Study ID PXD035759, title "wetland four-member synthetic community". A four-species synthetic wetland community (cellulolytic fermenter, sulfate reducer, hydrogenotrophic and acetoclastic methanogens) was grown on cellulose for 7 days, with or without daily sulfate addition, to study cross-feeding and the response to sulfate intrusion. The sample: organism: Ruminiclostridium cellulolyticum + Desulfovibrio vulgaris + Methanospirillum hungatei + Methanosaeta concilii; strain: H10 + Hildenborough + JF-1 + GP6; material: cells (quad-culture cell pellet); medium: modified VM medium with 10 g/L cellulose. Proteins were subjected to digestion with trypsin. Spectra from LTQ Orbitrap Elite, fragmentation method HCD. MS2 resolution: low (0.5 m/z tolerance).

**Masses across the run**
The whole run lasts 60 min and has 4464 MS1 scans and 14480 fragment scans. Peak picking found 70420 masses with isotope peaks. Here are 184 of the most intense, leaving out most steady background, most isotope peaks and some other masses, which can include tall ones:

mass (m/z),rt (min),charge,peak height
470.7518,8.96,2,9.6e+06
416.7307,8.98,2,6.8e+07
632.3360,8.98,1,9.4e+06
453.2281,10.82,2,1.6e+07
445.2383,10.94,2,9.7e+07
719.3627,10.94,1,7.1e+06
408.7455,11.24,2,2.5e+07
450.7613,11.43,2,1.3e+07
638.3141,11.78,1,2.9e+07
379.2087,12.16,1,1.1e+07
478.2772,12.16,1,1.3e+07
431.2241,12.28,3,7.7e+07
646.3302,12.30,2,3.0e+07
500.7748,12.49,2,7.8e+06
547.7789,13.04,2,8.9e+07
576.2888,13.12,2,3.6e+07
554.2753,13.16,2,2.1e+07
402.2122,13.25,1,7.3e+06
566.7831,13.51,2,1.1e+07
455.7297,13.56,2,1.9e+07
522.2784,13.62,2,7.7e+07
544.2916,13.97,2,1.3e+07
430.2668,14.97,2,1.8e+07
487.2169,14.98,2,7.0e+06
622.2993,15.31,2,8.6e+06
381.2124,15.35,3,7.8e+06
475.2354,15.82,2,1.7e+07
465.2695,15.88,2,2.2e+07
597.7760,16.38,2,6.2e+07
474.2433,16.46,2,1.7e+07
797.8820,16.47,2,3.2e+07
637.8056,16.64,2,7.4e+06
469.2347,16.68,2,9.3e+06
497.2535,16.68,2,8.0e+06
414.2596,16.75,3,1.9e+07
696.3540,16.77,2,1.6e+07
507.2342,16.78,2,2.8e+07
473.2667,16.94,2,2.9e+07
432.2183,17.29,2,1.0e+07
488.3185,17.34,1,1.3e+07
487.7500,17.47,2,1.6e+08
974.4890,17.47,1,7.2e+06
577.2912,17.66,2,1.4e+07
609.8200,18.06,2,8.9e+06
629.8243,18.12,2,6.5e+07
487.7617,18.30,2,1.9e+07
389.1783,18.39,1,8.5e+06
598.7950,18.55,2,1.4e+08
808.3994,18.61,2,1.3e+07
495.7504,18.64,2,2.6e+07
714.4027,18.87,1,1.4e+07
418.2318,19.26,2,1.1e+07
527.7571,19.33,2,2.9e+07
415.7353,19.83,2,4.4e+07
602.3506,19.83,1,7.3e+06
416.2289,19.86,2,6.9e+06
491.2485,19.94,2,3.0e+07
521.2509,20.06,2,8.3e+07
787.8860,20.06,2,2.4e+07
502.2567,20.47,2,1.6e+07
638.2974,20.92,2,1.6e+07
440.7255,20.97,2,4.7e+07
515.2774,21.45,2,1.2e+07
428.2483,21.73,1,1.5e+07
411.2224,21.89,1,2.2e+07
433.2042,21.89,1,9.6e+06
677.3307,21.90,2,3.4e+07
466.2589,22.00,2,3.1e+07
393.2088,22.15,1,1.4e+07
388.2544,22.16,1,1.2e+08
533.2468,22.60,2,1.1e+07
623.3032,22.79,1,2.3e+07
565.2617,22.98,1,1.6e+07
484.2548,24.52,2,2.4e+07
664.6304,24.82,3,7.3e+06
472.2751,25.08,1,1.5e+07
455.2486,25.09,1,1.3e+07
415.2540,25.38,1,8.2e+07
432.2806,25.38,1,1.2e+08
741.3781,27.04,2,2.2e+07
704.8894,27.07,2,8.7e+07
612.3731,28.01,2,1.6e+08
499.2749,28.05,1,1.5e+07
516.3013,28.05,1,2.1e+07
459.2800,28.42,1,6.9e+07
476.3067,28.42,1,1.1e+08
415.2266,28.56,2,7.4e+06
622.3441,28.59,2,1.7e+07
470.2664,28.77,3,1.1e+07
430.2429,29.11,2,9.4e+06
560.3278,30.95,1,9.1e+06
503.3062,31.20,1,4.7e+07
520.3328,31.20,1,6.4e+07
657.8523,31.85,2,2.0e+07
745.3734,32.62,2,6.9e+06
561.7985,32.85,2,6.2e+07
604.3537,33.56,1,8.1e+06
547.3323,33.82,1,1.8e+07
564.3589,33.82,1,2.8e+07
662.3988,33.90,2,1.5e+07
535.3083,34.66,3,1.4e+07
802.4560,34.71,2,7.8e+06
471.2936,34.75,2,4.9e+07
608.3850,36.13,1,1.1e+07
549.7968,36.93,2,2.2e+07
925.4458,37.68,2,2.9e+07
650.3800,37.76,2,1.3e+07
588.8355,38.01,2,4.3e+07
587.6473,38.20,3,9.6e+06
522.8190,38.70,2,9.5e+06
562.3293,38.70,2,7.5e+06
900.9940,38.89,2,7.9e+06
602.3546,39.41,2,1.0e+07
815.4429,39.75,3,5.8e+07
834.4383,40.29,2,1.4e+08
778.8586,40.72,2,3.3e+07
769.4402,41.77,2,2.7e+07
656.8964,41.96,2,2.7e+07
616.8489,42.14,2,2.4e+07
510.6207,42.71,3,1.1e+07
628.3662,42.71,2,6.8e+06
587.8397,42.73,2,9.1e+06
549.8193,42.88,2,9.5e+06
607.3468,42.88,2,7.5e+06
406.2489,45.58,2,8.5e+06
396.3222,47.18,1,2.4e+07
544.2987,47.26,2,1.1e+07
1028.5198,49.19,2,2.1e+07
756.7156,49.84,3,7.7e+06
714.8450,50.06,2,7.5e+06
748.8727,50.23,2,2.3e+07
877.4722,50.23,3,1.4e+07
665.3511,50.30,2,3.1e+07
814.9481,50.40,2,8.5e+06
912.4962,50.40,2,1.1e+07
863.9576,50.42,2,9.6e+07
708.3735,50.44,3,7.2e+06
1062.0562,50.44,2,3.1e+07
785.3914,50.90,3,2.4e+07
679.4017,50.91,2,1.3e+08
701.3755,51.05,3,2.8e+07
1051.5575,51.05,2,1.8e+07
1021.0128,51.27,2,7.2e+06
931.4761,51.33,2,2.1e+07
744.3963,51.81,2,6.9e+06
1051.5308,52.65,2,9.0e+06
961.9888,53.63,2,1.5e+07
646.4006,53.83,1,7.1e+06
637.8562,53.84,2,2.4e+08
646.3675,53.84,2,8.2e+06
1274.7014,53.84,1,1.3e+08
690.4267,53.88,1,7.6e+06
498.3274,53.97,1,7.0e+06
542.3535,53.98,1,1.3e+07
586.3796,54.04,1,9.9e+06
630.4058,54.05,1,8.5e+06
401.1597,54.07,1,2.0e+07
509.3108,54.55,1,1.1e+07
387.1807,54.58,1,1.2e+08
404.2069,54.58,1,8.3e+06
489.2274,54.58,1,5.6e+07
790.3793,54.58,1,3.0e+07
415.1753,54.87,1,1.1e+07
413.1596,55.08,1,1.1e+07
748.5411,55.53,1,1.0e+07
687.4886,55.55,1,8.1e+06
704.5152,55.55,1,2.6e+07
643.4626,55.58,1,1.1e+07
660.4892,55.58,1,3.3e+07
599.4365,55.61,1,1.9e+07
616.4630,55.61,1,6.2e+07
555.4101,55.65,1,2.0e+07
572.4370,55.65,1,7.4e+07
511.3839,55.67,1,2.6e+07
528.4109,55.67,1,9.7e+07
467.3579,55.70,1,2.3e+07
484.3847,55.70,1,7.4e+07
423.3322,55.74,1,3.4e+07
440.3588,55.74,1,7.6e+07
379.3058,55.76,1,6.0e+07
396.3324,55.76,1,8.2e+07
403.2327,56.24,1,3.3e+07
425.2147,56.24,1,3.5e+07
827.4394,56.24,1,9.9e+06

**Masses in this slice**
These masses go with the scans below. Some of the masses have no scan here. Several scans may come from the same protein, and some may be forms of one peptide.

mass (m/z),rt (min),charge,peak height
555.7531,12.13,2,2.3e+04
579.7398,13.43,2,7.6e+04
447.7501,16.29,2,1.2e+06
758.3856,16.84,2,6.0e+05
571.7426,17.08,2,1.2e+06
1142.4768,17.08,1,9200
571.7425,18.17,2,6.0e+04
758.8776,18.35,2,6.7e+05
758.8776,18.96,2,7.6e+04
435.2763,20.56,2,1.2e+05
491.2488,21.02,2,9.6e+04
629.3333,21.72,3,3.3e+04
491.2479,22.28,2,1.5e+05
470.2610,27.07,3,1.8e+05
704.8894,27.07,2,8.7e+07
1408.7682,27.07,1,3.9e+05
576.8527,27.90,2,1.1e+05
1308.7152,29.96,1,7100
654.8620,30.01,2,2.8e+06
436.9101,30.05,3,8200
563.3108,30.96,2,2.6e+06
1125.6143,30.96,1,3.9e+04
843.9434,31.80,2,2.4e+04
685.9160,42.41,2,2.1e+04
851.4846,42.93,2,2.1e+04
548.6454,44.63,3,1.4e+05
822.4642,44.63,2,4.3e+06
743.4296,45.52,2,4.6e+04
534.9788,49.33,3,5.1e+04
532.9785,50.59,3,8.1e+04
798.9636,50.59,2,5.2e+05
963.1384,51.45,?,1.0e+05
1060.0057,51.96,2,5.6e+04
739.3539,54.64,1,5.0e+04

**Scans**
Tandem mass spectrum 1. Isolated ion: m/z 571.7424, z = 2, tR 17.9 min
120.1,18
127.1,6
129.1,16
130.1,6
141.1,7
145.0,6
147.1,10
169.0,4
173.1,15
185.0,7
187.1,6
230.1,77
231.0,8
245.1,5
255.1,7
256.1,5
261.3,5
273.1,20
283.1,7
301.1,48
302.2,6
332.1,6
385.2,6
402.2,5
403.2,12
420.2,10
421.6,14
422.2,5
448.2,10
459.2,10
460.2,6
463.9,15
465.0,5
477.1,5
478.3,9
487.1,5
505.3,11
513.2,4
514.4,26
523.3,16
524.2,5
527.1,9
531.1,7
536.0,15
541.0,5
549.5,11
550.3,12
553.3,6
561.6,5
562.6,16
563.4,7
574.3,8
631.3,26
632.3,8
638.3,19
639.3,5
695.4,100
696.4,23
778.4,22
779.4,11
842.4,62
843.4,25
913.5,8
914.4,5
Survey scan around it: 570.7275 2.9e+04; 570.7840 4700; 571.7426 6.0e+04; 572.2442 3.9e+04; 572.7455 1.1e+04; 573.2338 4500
Candidate peptides:
#1 DGGAFGDGTMSK | 60%
#2 DGGAFGDGTM[Oxidation]AK | 25%
Peak assignments under the best match:
120.1	imm(F)
129.1	y1-H2O+
145.0	a2+
147.1	y1+
173.1	b2+
230.1	b3+
273.1	a4+
283.1	b4-H2O+
301.1	b4+
420.2	a5+
448.2	b5+
487.1	b6-H2O+
505.3	b6+ or y5-H2O+
514.4	y11++
523.3	y5+
524.2	y5+ isotope
562.6	p-H2O++
638.3	y6+
639.3	y6+ isotope
695.4	y7+
696.4	y7+ isotope
778.4	b9+
779.4	b9+ isotope
842.4	y8+
843.4	y8+ isotope
913.5	y9+
914.4	y9+ isotope

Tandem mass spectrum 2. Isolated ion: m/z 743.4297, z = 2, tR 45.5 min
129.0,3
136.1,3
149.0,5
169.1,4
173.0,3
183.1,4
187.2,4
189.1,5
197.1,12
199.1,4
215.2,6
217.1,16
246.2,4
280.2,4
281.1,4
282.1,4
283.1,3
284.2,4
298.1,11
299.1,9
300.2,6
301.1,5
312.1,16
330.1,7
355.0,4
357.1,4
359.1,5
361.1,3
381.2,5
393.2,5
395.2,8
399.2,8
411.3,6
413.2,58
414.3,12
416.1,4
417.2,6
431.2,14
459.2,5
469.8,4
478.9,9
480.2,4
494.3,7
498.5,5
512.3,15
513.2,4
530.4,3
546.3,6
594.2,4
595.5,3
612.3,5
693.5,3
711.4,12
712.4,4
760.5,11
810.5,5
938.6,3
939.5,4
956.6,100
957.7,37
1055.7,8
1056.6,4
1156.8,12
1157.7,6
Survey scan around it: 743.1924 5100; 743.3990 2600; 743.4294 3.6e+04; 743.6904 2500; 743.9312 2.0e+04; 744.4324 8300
Candidate peptides:
#1 DTITVPVTLSNVVK | 99%
Peak assignments:
129.0	y1-H2O+
189.1	a2+
199.1	b2-H2O+
217.1	b2+
246.2	y2+
312.1	b3-H2O+
330.1	b3+
413.2	b4-H2O+
414.3	b4-H2O+ isotope
431.2	b4+
459.2	y4+
478.9	y9++
512.3	b5-H2O+
530.4	b5+
546.3	y5+
760.5	y7+
938.6	y9-H2O+
939.5	y9-NH3+
956.6	y9+
957.7	y9+ isotope
1055.7	y10+
1056.6	y10+ isotope
1156.8	y11+
1157.7	y11+ isotope

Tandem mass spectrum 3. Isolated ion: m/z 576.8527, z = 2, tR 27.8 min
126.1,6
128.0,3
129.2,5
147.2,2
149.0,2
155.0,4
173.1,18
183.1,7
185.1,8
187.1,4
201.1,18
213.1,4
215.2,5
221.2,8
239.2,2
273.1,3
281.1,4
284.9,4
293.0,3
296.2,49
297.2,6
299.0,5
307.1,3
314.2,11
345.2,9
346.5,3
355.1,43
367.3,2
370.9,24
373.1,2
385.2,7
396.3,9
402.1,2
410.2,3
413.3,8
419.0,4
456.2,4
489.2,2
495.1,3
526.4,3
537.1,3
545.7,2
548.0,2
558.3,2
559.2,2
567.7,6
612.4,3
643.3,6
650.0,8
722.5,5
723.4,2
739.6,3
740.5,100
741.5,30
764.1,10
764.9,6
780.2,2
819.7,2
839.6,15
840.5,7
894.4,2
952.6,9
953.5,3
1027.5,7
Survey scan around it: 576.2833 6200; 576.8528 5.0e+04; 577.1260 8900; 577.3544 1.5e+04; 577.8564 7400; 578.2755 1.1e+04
Candidate peptides:
#1 VTIVPGIQPTK | 99%
Peak assignments:
129.2	y1-H2O+
147.2	y1+
173.1	a2+
183.1	b2-H2O+
201.1	b2+
296.2	b3-H2O+
314.2	b3+
345.2	y3+
370.9	y7++
385.2	a4+
396.3	b4-NH3+
413.3	b4+
456.2	y4-NH3+
643.3	y6+
722.5	y7-H2O+
740.5	y7+
741.5	y7+ isotope
839.6	y8+
840.5	y8+ isotope
952.6	y9+
953.5	y9+ isotope

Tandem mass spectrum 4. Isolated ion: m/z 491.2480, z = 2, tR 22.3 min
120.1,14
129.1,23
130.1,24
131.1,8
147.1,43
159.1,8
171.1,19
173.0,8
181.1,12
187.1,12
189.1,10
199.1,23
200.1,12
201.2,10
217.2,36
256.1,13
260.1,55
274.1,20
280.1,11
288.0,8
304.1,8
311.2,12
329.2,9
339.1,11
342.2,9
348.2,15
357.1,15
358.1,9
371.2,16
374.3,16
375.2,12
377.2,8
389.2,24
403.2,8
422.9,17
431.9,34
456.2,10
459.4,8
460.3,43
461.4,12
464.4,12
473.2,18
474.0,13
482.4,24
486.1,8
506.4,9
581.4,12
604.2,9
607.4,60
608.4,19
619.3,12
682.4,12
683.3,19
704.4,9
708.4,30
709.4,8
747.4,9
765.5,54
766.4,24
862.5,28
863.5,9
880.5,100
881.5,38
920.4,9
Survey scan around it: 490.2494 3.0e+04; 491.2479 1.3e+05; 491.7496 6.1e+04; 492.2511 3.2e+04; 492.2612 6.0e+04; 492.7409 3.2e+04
Candidate peptides:
#1 TDGTFAEIK | 99%
Peak assignments:
120.1	imm(F)
130.1	y1-NH3+
147.1	y1+
189.1	a2+
199.1	b2-H2O+
217.2	b2+
256.1	b3-H2O+
260.1	y2+
274.1	b3+
304.1	y5++
389.2	y3+
431.9	y8-H2O++
460.3	y4+
461.4	y4+ isotope
482.4	p-H2O++
607.4	y5+
608.4	y5+ isotope
704.4	b7-H2O+
708.4	y6+
709.4	y6+ isotope
747.4	y7-H2O+
765.5	y7+
766.4	y7+ isotope
862.5	y8-H2O+
880.5	y8+
881.5	y8+ isotope

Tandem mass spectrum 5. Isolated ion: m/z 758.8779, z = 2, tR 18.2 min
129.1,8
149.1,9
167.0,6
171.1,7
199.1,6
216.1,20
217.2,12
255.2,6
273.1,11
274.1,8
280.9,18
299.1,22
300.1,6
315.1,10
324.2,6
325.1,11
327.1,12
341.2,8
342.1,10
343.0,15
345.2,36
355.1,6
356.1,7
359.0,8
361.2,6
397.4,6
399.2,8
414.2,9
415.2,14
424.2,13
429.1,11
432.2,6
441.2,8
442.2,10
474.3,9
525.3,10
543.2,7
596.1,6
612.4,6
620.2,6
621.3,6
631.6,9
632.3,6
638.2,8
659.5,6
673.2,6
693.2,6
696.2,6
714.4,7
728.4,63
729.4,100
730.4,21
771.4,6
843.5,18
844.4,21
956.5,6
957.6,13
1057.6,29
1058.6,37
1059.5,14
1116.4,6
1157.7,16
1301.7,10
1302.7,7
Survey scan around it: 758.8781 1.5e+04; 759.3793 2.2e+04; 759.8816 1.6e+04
Candidate peptides:
#1 TNGSVTIDPGTQ[Deamidated]PTK | 98%
Peak assignments:
129.1	y1-H2O+
199.1	b2-NH3+
216.1	b2+
255.2	b3-H2O+
273.1	b3+
327.1	y3-H2O+
342.1	b4-H2O+
343.0	b4-NH3+
345.2	y3+
441.2	b5-H2O+
442.2	b5-NH3+
474.3	y4+
543.2	b6-NH3+
632.3	y6+
729.4	y7+
730.4	y7+ isotope
771.4	b8-NH3+
844.4	y8+
957.6	y9+
1058.6	y10+
1059.5	y10+ isotope
1157.7	y11+
1301.7	y13+
1302.7	y13+ isotope

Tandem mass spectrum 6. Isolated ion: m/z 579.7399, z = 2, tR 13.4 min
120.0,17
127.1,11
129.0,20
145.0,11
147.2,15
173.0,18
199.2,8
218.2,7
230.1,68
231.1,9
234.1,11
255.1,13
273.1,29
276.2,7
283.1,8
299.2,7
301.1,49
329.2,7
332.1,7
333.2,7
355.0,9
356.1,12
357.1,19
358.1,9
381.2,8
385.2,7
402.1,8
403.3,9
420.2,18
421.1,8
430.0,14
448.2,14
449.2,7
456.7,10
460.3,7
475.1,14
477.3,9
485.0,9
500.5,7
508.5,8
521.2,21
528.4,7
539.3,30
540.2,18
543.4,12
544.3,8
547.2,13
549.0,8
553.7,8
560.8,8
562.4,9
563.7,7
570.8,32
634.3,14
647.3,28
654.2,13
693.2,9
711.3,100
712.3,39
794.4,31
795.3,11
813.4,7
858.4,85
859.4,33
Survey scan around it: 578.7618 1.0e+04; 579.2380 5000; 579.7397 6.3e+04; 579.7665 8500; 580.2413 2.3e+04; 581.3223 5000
Candidate peptides:
#1 DGGAFGDGTM[Oxidation]SK | 99%
Peak assignments:
120.0	imm(F)
145.0	a2+
147.2	y1+
173.0	b2+
230.1	b3+
234.1	y2+
273.1	a4+
283.1	b4-H2O+
301.1	b4+
381.2	y3+
420.2	a5+
430.0	y8++
448.2	b5+
477.3	a6+
539.3	y5+
570.8	p-H2O++
654.2	y6+
711.3	y7+
712.3	y7+ isotope
858.4	y8+
859.4	y8+ isotope

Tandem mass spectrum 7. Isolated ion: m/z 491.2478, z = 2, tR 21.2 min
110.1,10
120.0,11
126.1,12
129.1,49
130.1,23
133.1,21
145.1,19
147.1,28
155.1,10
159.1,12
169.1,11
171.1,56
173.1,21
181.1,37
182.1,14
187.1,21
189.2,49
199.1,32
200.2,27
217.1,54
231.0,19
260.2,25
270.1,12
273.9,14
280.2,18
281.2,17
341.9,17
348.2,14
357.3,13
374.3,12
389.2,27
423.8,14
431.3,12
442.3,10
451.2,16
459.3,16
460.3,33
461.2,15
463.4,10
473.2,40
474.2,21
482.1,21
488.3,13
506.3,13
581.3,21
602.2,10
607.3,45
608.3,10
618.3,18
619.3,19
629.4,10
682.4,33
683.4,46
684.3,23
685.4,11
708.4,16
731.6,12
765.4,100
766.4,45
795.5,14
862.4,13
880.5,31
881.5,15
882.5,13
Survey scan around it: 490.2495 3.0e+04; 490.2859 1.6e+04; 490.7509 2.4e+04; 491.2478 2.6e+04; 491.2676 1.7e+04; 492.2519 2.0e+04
Same precursor as scan 4. The peaks in common include that scan's y1+, y2+, y3+, y4+, y5+, y6+, y7+ and y8+.
Candidate peptides:
#1 TDGTFAEIK | 99%
Peak assignments:
120.0	imm(F)
129.1	y1-H2O+
147.1	y1+
189.2	a2+
199.1	b2-H2O+
217.1	b2+
260.2	y2+
389.2	y3+
460.3	y4+
482.1	p-H2O++
607.3	y5+
608.3	y5+ isotope
708.4	y6+
765.4	y7+
766.4	y7+ isotope
862.4	y8-H2O+
880.5	y8+
881.5	y8+ isotope

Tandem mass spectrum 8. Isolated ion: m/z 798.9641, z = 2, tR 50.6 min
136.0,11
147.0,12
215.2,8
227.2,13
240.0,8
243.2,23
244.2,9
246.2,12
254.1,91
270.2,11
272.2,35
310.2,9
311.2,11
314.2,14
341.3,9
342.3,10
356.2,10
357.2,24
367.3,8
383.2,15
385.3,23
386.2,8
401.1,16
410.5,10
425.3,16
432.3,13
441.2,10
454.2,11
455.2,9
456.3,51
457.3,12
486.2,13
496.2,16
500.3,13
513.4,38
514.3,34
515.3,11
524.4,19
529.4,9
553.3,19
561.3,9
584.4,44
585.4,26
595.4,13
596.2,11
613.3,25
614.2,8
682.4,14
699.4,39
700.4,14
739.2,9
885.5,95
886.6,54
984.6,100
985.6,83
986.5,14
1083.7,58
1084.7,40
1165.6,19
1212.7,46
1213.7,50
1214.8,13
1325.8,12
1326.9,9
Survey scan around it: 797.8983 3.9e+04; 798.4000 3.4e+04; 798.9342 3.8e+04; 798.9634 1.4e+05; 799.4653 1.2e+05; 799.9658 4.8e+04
Candidate peptides:
#1 ASLLEVVSVDAGPIVK | 99%
Peak assignments:
147.0	y1+
246.2	y2+
254.1	b3-H2O+
272.2	b3+
341.3	y3-H2O+
342.3	y3-NH3+
357.2	a4+
367.3	b4-H2O+
385.3	b4+
386.2	b4+ isotope
456.3	y4+
457.3	y4+ isotope
486.2	a5+
513.4	y5+
584.4	y6+
595.4	b6-H2O+
613.3	b6+
614.2	b6+ isotope
682.4	y7-NH3+
699.4	y7+
700.4	y7+ isotope
885.5	y9+
886.6	y9+ isotope
984.6	y10+
1083.7	y11+
1212.7	y12+
1325.8	y13+
1326.9	y13+ isotope

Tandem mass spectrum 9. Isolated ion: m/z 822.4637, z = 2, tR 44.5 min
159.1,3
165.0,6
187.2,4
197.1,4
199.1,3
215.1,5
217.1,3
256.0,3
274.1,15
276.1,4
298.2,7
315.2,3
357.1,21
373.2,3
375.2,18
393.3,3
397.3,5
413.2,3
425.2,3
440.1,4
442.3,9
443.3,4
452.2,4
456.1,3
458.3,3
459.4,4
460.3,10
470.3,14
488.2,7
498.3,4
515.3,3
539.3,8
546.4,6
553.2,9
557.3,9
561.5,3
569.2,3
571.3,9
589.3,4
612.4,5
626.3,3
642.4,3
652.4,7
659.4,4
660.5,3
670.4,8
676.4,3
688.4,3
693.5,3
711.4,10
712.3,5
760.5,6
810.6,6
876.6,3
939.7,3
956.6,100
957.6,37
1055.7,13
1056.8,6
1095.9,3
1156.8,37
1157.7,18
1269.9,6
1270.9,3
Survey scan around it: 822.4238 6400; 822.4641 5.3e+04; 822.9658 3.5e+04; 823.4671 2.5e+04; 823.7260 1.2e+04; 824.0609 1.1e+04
Relative to scan 2, the neutral mass is about 158.07 Da heavier. Recurring here: that scan's y4+, y5+, y7+, y9+, y10+ and y11+. Moved by the same mass: scan 2's b2+ to 375.2 (b4+ here), b3+ to 488.2 (b5+ here), b4+ to 589.3 (b6+ here), b5+ to 688.4 (b7+ here).
Candidate peptides:
#1 TGDTITVPVTLSNVVK | 99%
Peak assignments:
159.1	b2+
256.0	b3-H2O+
274.1	b3+
357.1	b4-H2O+
375.2	b4+
442.3	y4-NH3+
459.4	y4+
460.3	a5+
470.3	b5-H2O+
488.2	b5+
546.4	y5+
571.3	b6-H2O+
589.3	b6+
642.4	y6-NH3+
659.4	y6+
670.4	b7-H2O+
688.4	b7+
760.5	y7+
956.6	y9+
957.6	y9+ isotope
1055.7	y10+
1056.8	y10+ isotope
1156.8	y11+
1157.7	y11+ isotope
1269.9	y12+
1270.9	y12+ isotope

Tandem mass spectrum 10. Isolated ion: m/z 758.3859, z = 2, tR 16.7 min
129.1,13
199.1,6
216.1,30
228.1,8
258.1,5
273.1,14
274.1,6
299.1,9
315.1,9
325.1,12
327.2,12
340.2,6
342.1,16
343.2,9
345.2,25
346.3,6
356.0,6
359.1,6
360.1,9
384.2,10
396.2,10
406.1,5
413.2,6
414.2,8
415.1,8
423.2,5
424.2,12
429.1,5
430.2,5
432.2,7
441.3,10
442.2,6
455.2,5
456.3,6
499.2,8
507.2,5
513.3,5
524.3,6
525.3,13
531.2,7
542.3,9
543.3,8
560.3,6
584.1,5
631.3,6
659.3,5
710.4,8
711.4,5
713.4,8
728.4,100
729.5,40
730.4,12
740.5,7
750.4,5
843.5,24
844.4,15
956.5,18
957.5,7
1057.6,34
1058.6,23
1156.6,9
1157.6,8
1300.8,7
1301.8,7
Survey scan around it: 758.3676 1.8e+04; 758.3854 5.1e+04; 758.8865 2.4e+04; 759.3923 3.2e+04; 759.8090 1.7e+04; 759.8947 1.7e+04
Against scan 5, the neutral mass is about 0.98 Da lighter. Shared peaks include that scan's b2+, b3+ and y3+.
Candidate peptides:
#1 TNGSVTIDPGTQPTK | 99%
Peak assignments:
129.1	y1-H2O+
199.1	b2-NH3+
216.1	b2+
273.1	b3+
327.2	y3-H2O+
342.1	b4-H2O+
345.2	y3+
360.1	b4+
413.2	y8-H2O++
441.3	b5-H2O+
455.2	y4-H2O+
456.3	y4-NH3+
542.3	b6-H2O+
560.3	b6+
631.3	y6+
710.4	y7-H2O+
728.4	y7+
729.5	y7+ isotope
843.5	y8+
844.4	y8+ isotope
956.5	y9+
957.5	y9+ isotope
1057.6	y10+
1058.6	y10+ isotope
1156.6	y11+
1157.6	y11+ isotope
1300.8	y13+
1301.8	y13+ isotope

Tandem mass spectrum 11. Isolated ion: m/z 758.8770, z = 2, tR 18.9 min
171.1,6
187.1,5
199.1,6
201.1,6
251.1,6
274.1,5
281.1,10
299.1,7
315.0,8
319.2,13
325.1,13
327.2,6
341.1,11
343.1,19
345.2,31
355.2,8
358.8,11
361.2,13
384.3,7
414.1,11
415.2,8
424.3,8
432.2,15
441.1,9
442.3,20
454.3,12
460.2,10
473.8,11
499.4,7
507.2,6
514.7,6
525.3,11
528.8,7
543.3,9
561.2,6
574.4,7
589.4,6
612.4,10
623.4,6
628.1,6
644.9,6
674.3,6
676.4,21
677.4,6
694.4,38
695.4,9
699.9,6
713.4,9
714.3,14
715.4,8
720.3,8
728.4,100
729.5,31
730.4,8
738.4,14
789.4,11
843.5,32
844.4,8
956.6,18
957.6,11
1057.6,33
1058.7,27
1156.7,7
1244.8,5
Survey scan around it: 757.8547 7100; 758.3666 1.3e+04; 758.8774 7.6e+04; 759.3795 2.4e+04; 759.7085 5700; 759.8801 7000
Relative to scan 10, this peptide measures about 0.98 Da heavier. The peaks in common include that scan's y3+, y7+, y8+, y9+, y10+ and y11+.
Candidate peptides:
#1 TN[Deamidated]GSVTIDPGTQPTK | 98%
Peak assignments:
199.1	b2-H2O+
274.1	b3+
327.2	y3-H2O+
343.1	b4-H2O+
345.2	y3+
361.2	b4+
432.2	a5+
442.3	b5-H2O+
460.2	b5+
543.3	b6-H2O+
561.2	b6+
574.4	y5+
674.3	b7+
728.4	y7+
729.5	y7+ isotope
789.4	b8+
843.5	y8+
844.4	y8+ isotope
956.6	y9+
957.6	y9+ isotope
1057.6	y10+
1058.7	y10+ isotope
1156.7	y11+

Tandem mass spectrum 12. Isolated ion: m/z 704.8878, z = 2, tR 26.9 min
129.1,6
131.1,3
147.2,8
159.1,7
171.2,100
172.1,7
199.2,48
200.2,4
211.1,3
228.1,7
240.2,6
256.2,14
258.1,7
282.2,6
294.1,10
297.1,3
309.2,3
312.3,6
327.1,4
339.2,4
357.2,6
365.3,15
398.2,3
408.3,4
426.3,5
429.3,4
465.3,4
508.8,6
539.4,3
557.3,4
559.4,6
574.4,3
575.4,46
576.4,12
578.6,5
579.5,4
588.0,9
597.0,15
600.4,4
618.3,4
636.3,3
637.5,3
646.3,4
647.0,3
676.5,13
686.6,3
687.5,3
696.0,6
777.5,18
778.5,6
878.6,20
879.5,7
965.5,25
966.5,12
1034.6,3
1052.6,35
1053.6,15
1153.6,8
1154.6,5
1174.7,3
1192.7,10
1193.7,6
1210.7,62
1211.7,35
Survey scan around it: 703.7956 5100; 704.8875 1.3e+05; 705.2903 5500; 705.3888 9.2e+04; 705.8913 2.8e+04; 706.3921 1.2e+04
Candidate peptides:
#1 VVGTSSTTTPIAFK | 99%
Peak assignments:
129.1	y1-H2O+
147.2	y1+
171.2	a2+
199.2	b2+
228.1	a3+
256.2	b3+
294.1	y2+
339.2	b4-H2O+
357.2	b4+
365.3	y3+
426.3	b5-H2O+
557.3	y5-H2O+
575.4	y5+
576.4	y5+ isotope
597.0	y12-H2O++
676.5	y6+
696.0	p-H2O++
777.5	y7+
778.5	y7+ isotope
878.6	y8+
879.5	y8+ isotope
965.5	y9+
966.5	y9+ isotope
1034.6	y10-H2O+
1052.6	y10+
1053.6	y10+ isotope
1153.6	y11+
1154.6	y11+ isotope
1192.7	y12-H2O+
1210.7	y12+
1211.7	y12+ isotope

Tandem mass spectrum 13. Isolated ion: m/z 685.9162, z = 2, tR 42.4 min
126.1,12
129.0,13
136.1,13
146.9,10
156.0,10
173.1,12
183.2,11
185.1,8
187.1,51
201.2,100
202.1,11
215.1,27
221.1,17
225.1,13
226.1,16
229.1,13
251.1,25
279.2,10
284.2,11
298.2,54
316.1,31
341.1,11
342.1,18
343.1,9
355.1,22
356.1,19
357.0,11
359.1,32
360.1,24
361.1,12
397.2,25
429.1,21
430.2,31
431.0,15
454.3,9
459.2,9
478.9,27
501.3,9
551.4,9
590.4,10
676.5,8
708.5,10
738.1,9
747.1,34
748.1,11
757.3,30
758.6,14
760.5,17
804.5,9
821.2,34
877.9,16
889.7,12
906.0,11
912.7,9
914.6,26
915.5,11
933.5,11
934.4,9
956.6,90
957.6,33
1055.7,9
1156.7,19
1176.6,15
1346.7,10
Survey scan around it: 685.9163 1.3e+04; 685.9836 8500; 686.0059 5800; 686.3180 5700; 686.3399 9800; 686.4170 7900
Relative to scan 2, this peptide measures about 115.03 Da lighter. Shared peaks include scan 2's y7+, y9+, y9++, y10+ and y11+. Shifted by that mass: that scan's b3+ to 215.1 (b2+ here), b4+ to 316.1 (b3+ here).
Candidate peptides:
#1 TITVPVTLSNVVK | 98%
Peak assignments:
187.1	a2+
215.1	b2+
298.2	b3-H2O+
316.1	b3+
397.2	b4-H2O+
430.2	y8++
478.9	y9++
760.5	y7+
912.7	b9+
956.6	y9+
957.6	y9+ isotope
1055.7	y10+
1156.7	y11+

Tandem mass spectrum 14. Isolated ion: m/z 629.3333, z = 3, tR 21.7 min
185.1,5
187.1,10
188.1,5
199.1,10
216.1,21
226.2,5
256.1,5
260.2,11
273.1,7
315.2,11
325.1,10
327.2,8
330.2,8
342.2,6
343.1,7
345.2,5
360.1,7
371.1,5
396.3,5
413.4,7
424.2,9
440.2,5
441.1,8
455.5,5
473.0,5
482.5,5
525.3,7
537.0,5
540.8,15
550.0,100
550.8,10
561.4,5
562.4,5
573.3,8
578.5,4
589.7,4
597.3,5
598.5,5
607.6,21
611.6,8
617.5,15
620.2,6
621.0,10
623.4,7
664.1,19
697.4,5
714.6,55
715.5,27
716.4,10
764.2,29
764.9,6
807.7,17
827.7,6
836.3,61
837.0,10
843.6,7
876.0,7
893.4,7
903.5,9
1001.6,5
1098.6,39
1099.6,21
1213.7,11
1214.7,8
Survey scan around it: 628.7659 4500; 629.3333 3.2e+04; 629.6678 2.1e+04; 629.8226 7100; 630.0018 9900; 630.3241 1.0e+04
Compared with scan 10, this peptide measures about 370.22 Da heavier. Recurring here: scan 10's b2+, b3+ and b4+. Moved by the same mass: scan 10's y3+ to 715.5 (y6+ here), y6+ to 1001.6 (y9+ here), y7+ to 1098.6 (y10+ here), y8+ to 1213.7 (y11+ here).
Candidate peptides:
#1 TNGSVTIDPGTQPTKELK | 99%
Peak assignments:
199.1	b2-NH3+
216.1	b2+
256.1	b3-NH3+
260.2	y2+
273.1	b3+
342.2	b4-H2O+
343.1	b4-NH3+
360.1	b4+
473.0	y8++
540.8	y10-H2O++
550.0	y10++
607.6	y11++
664.1	y12++
697.4	y6-H2O+
714.6	y13++
715.5	y6+
716.4	y6+ isotope
764.2	y14++
807.7	y15++
836.3	y16++
843.6	y7+
1001.6	y9+
1098.6	y10+
1099.6	y10+ isotope
1213.7	y11+
1214.7	y11+ isotope

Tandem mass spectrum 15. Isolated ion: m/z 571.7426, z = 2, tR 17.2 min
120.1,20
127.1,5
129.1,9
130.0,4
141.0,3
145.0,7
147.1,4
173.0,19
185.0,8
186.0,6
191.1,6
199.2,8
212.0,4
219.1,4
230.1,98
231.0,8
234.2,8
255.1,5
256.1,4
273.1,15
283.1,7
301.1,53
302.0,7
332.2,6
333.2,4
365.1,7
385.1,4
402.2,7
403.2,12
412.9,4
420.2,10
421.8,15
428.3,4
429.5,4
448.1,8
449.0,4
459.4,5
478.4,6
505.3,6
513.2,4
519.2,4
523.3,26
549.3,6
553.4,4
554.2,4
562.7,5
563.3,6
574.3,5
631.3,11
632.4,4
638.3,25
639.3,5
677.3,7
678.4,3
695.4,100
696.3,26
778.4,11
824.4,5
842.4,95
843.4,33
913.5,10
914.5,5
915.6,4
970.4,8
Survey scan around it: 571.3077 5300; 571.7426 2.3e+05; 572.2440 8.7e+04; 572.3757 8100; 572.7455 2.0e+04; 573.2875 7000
Against scan 6, the neutral mass is about 15.99 Da lighter. The peaks in common include scan 6's b2+, b3+, b4+, y1+ and y2+. Moved by the same mass: that scan's y3+ to 365.1, y5+ to 523.3, y6+ to 638.3, y7+ to 695.4, y8+ to 842.4.
Candidate peptides:
#1 DGGAFGDGTMSK | 95%
Peak assignments:
120.1	imm(F)
129.1	y1-H2O+
145.0	a2+
147.1	y1+
173.0	b2+
212.0	b3-H2O+
230.1	b3+
234.2	y2+
273.1	a4+
283.1	b4-H2O+
301.1	b4+
365.1	y3+
420.2	a5+
421.8	y8++
523.3	y5+
638.3	y6+
639.3	y6+ isotope
695.4	y7+
696.3	y7+ isotope
778.4	b9+
824.4	y8-H2O+
842.4	y8+
843.4	y8+ isotope
913.5	y9+
914.5	y9+ isotope
970.4	y10+

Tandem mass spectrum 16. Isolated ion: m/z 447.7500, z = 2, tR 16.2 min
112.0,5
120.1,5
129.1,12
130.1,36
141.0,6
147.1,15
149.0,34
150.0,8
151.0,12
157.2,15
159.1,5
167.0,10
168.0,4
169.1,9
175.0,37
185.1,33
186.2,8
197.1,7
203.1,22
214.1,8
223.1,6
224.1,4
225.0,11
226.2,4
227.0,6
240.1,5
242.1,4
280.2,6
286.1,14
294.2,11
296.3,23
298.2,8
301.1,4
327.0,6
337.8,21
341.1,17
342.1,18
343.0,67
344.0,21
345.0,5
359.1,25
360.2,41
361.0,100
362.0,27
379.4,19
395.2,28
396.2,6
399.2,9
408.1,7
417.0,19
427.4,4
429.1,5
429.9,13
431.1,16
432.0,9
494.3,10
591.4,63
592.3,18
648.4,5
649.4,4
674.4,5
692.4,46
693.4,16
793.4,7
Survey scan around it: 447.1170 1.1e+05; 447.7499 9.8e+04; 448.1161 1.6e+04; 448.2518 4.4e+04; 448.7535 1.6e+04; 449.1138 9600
Candidate peptides:
#1 TTTPVTFK | 99%
Peak assignments:
120.1	imm(F)
129.1	y1-H2O+
130.1	y1-NH3+
147.1	y1+
175.0	a2+
185.1	b2-H2O+
203.1	b2+
286.1	b3-H2O+
294.2	y2+
296.3	y5++
395.2	y3+
396.2	y3+ isotope
494.3	y4+
591.4	y5+
592.3	y5+ isotope
674.4	y6-H2O+
692.4	y6+
693.4	y6+ isotope
793.4	y7+

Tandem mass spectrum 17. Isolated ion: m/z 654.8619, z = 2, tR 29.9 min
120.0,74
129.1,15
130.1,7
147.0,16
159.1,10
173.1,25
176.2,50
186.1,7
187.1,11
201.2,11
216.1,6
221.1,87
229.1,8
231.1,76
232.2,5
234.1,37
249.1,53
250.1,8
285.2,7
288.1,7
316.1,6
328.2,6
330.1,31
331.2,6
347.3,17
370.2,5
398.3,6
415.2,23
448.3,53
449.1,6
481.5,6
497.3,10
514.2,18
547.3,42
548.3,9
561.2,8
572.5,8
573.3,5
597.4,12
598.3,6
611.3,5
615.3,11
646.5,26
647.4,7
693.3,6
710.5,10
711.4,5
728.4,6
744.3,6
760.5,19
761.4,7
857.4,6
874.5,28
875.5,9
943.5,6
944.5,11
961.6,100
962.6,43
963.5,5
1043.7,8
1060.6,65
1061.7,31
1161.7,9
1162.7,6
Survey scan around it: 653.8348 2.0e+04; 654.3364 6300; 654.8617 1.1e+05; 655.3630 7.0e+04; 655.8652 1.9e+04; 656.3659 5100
Candidate peptides:
#1 FTVSNNVVTISK | 99%
Peak assignments:
129.1	y1-H2O+
147.0	y1+
216.1	y2-H2O+
221.1	a2+
231.1	b2-H2O+
234.1	y2+
249.1	b2+
347.3	y3+
448.3	y4+
449.1	y4+ isotope
481.5	y9++
547.3	y5+
548.3	y5+ isotope
646.5	y6+
647.4	y6+ isotope
744.3	b7-H2O+
760.5	y7+
761.4	y7+ isotope
857.4	y8-NH3+
874.5	y8+
875.5	y8+ isotope
943.5	y9-H2O+
944.5	b9-H2O+ or y9-NH3+
961.6	y9+
1043.7	y10-NH3+
1060.6	y10+
1061.7	y10+ isotope
1161.7	y11+

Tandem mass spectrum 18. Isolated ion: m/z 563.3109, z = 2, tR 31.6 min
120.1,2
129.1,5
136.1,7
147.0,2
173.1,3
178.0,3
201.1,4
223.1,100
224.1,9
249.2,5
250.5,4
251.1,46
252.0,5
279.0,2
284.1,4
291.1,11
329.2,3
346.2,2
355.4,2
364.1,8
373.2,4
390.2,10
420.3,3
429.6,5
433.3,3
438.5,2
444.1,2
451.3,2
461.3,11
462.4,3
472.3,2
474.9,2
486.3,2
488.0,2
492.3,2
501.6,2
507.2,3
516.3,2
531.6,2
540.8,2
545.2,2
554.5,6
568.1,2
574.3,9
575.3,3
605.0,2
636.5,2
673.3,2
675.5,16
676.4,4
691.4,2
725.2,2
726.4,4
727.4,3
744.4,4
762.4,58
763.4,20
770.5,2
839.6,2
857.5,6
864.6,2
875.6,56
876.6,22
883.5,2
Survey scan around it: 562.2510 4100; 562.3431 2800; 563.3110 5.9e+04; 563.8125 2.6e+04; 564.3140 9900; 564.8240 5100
Candidate peptides:
#1 SYLSTLAVGSK | 99%
Peak assignments:
129.1	y1-H2O+
136.1	imm(Y)
147.0	y1+
223.1	a2+
251.1	b2+
291.1	y3+
346.2	b3-H2O+
364.1	b3+
390.2	y4+
433.3	b4-H2O+
451.3	b4+
461.3	y5+
462.4	y5+ isotope
574.3	y6+
575.3	y6+ isotope
675.5	y7+
676.4	y7+ isotope
744.4	y8-H2O+
762.4	y8+
763.4	y8+ isotope
857.5	y9-H2O+
875.6	y9+
876.6	y9+ isotope

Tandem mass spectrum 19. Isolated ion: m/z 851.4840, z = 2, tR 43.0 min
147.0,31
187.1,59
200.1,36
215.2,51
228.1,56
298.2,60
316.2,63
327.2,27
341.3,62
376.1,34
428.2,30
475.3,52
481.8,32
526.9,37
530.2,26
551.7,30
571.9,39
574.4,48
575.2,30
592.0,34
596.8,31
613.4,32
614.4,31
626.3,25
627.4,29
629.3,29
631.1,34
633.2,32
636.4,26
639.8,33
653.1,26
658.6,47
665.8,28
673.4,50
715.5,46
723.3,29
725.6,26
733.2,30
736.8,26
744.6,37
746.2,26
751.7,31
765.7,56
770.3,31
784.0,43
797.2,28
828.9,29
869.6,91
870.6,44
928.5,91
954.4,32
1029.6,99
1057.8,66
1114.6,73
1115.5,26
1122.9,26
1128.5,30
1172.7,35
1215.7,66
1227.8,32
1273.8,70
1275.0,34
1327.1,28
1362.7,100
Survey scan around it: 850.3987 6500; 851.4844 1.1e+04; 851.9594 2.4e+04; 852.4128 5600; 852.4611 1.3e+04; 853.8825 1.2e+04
Candidate peptides:
#1 TLTITDSTPVVTGLGVK | 99%
Peak assignments:
147.0	y1+
187.1	a2+
215.2	b2+
298.2	b3-H2O+
316.2	b3+
530.2	b5+
574.4	y6+
627.4	b6-H2O+
673.4	y7+
744.6	y15++
869.6	y9+
870.6	y9+ isotope
1029.6	b10+
1057.8	y11+
1128.5	b11+
1172.7	y12+
1273.8	y13+
1275.0	y13+ isotope

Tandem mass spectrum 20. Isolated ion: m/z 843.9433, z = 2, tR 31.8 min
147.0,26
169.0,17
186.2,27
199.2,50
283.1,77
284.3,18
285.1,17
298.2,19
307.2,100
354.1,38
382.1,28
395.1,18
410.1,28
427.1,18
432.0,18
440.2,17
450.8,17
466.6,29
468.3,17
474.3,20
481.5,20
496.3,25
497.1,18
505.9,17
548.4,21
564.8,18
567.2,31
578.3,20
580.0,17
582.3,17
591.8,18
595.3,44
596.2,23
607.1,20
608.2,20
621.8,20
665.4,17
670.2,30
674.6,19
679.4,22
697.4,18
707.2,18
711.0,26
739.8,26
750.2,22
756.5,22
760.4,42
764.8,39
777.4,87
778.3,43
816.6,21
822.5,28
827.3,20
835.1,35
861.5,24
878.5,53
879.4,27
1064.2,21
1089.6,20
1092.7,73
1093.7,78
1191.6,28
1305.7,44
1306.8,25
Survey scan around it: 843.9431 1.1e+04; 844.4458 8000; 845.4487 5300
Candidate peptides:
#1 PANVNVTLTPNGNTFK | 99%
Peak assignments:
147.0	y1+
169.0	b2+
283.1	b3+
382.1	b4+
468.3	a5+
496.3	b5+ or y9++
578.3	b6-NH3+
595.3	b6+
596.2	b6+ isotope
679.4	b7-NH3+
760.4	y14++ or y7-NH3+
777.4	y7+
778.3	y7+ isotope
835.1	p-H2O++
878.5	y8+
879.4	y8+ isotope
1092.7	y10+
1191.6	y11+
1305.7	y12+
1306.8	y12+ isotope

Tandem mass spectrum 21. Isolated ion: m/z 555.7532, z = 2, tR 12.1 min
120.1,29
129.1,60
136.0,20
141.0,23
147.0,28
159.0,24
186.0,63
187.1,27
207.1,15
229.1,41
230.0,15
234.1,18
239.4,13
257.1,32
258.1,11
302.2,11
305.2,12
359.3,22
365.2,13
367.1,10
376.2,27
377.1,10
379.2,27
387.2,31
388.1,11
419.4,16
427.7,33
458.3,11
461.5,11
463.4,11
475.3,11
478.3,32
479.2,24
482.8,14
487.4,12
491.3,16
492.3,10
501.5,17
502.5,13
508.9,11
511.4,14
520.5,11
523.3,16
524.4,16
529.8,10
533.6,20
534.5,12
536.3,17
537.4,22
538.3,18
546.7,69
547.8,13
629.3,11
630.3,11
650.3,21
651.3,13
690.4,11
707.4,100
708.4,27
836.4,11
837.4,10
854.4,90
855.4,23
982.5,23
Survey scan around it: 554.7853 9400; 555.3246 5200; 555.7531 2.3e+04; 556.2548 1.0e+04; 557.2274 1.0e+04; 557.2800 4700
Candidate peptides:
#1 AGGAFGNGNMSK | 99%
Peak assignments:
120.1	imm(F)
129.1	b2+
147.0	y1+
186.0	b3+
229.1	a4+
234.1	y2+
257.1	b4+
365.2	y3+
376.2	a5+
427.7	y8++
463.4	y9++
520.5	y11++
536.3	y5+
546.7	p-H2O++
650.3	y6+
707.4	y7+
708.4	y7+ isotope
836.4	y8-H2O+
854.4	y8+
855.4	y8+ isotope
982.5	y10+

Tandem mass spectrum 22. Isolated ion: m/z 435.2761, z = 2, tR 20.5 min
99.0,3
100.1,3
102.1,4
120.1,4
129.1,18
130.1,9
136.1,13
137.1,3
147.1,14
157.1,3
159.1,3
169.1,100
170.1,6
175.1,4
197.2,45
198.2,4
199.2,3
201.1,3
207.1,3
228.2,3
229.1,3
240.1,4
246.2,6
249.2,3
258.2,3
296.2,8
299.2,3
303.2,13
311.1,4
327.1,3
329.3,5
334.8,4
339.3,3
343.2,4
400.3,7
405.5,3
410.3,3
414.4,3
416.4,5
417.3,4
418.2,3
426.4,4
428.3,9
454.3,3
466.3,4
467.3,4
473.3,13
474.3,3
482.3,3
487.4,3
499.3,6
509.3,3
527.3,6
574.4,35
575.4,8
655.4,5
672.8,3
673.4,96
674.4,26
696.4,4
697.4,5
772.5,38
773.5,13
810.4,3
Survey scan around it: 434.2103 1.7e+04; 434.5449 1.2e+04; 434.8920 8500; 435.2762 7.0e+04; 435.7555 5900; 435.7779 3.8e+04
Against scan 19, this peptide measures about 832.42 Da lighter. Recurring here: that scan's y1+, y6+ and y7+. Shifted by that mass: that scan's b10+ to 197.2 (b2+ here), b11+ to 296.2 (b3+ here).
Candidate peptides:
#1 PVVTGLGVK | 99%
Peak assignments:
129.1	y1-H2O+
147.1	y1+
169.1	a2+
197.2	b2+
228.2	y2-H2O+
246.2	y2+
296.2	b3+
303.2	y3+
454.3	b5+
473.3	y5+
474.3	y5+ isotope
574.4	y6+
575.4	y6+ isotope
673.4	y7+
674.4	y7+ isotope
772.5	y8+
773.5	y8+ isotope

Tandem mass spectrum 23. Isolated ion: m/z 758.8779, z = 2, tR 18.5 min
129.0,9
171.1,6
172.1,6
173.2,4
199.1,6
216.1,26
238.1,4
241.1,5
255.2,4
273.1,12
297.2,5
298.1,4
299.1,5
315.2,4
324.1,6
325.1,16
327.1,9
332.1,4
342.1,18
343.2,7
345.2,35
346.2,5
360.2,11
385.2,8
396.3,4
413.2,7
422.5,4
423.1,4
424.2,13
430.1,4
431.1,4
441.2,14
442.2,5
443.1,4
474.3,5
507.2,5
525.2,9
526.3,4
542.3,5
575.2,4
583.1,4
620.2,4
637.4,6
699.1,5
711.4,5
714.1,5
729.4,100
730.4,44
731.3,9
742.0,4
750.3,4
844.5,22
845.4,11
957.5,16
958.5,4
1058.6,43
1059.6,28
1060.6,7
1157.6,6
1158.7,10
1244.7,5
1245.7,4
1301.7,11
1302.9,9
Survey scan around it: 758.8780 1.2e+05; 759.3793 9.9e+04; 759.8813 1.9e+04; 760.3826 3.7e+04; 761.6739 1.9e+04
Same precursor as scan 5 and at about the same time. The peaks in common include that scan's y3+, y4+, y7+, y8+, y9+, y10+, y11+ and y13+.
Candidate peptides:
#1 TNGSVTIDPGTQ[Deamidated]PTK | 99%
Peak assignments:
199.1	b2-NH3+
216.1	b2+
255.2	b3-H2O+
273.1	b3+
327.1	y3-H2O+
332.1	a4+
342.1	b4-H2O+
345.2	y3+
360.2	b4+
441.2	b5-H2O+
474.3	y4+
542.3	b6-H2O+
575.2	y5+
711.4	y7-H2O+
729.4	y7+
730.4	y7+ isotope
844.5	y8+
845.4	y8+ isotope
957.5	y9+
958.5	y9+ isotope
1058.6	y10+
1059.6	y10+ isotope
1157.6	y11+
1244.7	y12+
1245.7	y12+ isotope
1301.7	y13+
1302.9	y13+ isotope

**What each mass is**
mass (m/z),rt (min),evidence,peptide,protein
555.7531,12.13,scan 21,AGGAFGNGNMSK,Cellulosome anchoring protein cohesin region (B8I7V0)
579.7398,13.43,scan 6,DGGAFGDGTM[Oxidation]SK,Cellulosome anchoring protein cohesin region (B8I7V0)
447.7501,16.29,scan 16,TTTPVTFK,Cellulosome anchoring protein cohesin region (B8I7V0)
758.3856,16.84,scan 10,TNGSVTIDPGTQPTK,Cellulosome anchoring protein cohesin region (B8I7V0)
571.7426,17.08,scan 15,DGGAFGDGTMSK,Cellulosome anchoring protein cohesin region (B8I7V0)
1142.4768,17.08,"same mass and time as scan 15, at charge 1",DGGAFGDGTMSK,Cellulosome anchoring protein cohesin region (B8I7V0)
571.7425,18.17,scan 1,DGGAFGDGTMSK (uncertain),"Cellulosome anchoring protein cohesin region (B8I7V0), if the peptide is right"
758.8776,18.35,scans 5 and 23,TNGSVTIDPGTQ[Deamidated]PTK,Cellulosome anchoring protein cohesin region (B8I7V0)
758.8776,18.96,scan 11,TN[Deamidated]GSVTIDPGTQPTK,Cellulosome anchoring protein cohesin region (B8I7V0)
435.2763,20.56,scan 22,PVVTGLGVK,Cellulosome anchoring protein cohesin region (B8I7V0)
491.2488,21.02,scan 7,TDGTFAEIK,Cellulosome anchoring protein cohesin region (B8I7V0)
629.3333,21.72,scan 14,TNGSVTIDPGTQPTKELK,Cellulosome anchoring protein cohesin region (B8I7V0)
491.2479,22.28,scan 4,TDGTFAEIK,Cellulosome anchoring protein cohesin region (B8I7V0)
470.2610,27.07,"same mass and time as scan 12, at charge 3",VVGTSSTTTPIAFK,Cellulosome anchoring protein cohesin region (B8I7V0)
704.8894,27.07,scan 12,VVGTSSTTTPIAFK,Cellulosome anchoring protein cohesin region (B8I7V0)
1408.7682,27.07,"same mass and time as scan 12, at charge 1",VVGTSSTTTPIAFK,Cellulosome anchoring protein cohesin region (B8I7V0)
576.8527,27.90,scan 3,VTIVPGIQPTK,Cellulosome anchoring protein cohesin region (B8I7V0)
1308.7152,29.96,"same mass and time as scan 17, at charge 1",FTVSNNVVTISK,Cellulosome anchoring protein cohesin region (B8I7V0)
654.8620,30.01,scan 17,FTVSNNVVTISK,Cellulosome anchoring protein cohesin region (B8I7V0)
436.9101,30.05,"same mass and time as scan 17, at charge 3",FTVSNNVVTISK,Cellulosome anchoring protein cohesin region (B8I7V0)
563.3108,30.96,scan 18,SYLSTLAVGSK,Cellulosome anchoring protein cohesin region (B8I7V0)
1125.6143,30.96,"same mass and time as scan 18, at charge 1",SYLSTLAVGSK,Cellulosome anchoring protein cohesin region (B8I7V0)
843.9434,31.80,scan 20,PANVNVTLTPNGNTFK,Cellulosome anchoring protein cohesin region (B8I7V0)
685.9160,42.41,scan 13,TITVPVTLSNVVK,Cellulosome anchoring protein cohesin region (B8I7V0)
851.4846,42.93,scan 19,TLTITDSTPVVTGLGVK,Cellulosome anchoring protein cohesin region (B8I7V0)
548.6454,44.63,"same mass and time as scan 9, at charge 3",TGDTITVPVTLSNVVK,Cellulosome anchoring protein cohesin region (B8I7V0)
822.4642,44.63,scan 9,TGDTITVPVTLSNVVK,Cellulosome anchoring protein cohesin region (B8I7V0)
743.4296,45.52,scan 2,DTITVPVTLSNVVK,Cellulosome anchoring protein cohesin region (B8I7V0)
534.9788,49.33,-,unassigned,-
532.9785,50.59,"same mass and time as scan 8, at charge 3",ASLLEVVSVDAGPIVK,Cellulosome anchoring protein cohesin region (B8I7V0)
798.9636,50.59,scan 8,ASLLEVVSVDAGPIVK,Cellulosome anchoring protein cohesin region (B8I7V0)
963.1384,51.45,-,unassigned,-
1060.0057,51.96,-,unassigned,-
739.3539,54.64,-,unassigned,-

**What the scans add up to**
- Scans 2, 3, 4, 5, 6, 7, 8, 9, 10, 11, 12, 13, 14, 15, 16, 17, 18, 19, 20, 21, 22 and 23: 17 peptides of Cellulosome anchoring protein cohesin region (Ccel_0728, B8I7V0). These scans cover residues 329-344, 393-412, 419-436, 864-874, 1257-1265, 1331-1346, 1357-1379, 1394-1410, 1418-1433 and 1507-1532 of its 1546 residues. Scan 1 may belong here too.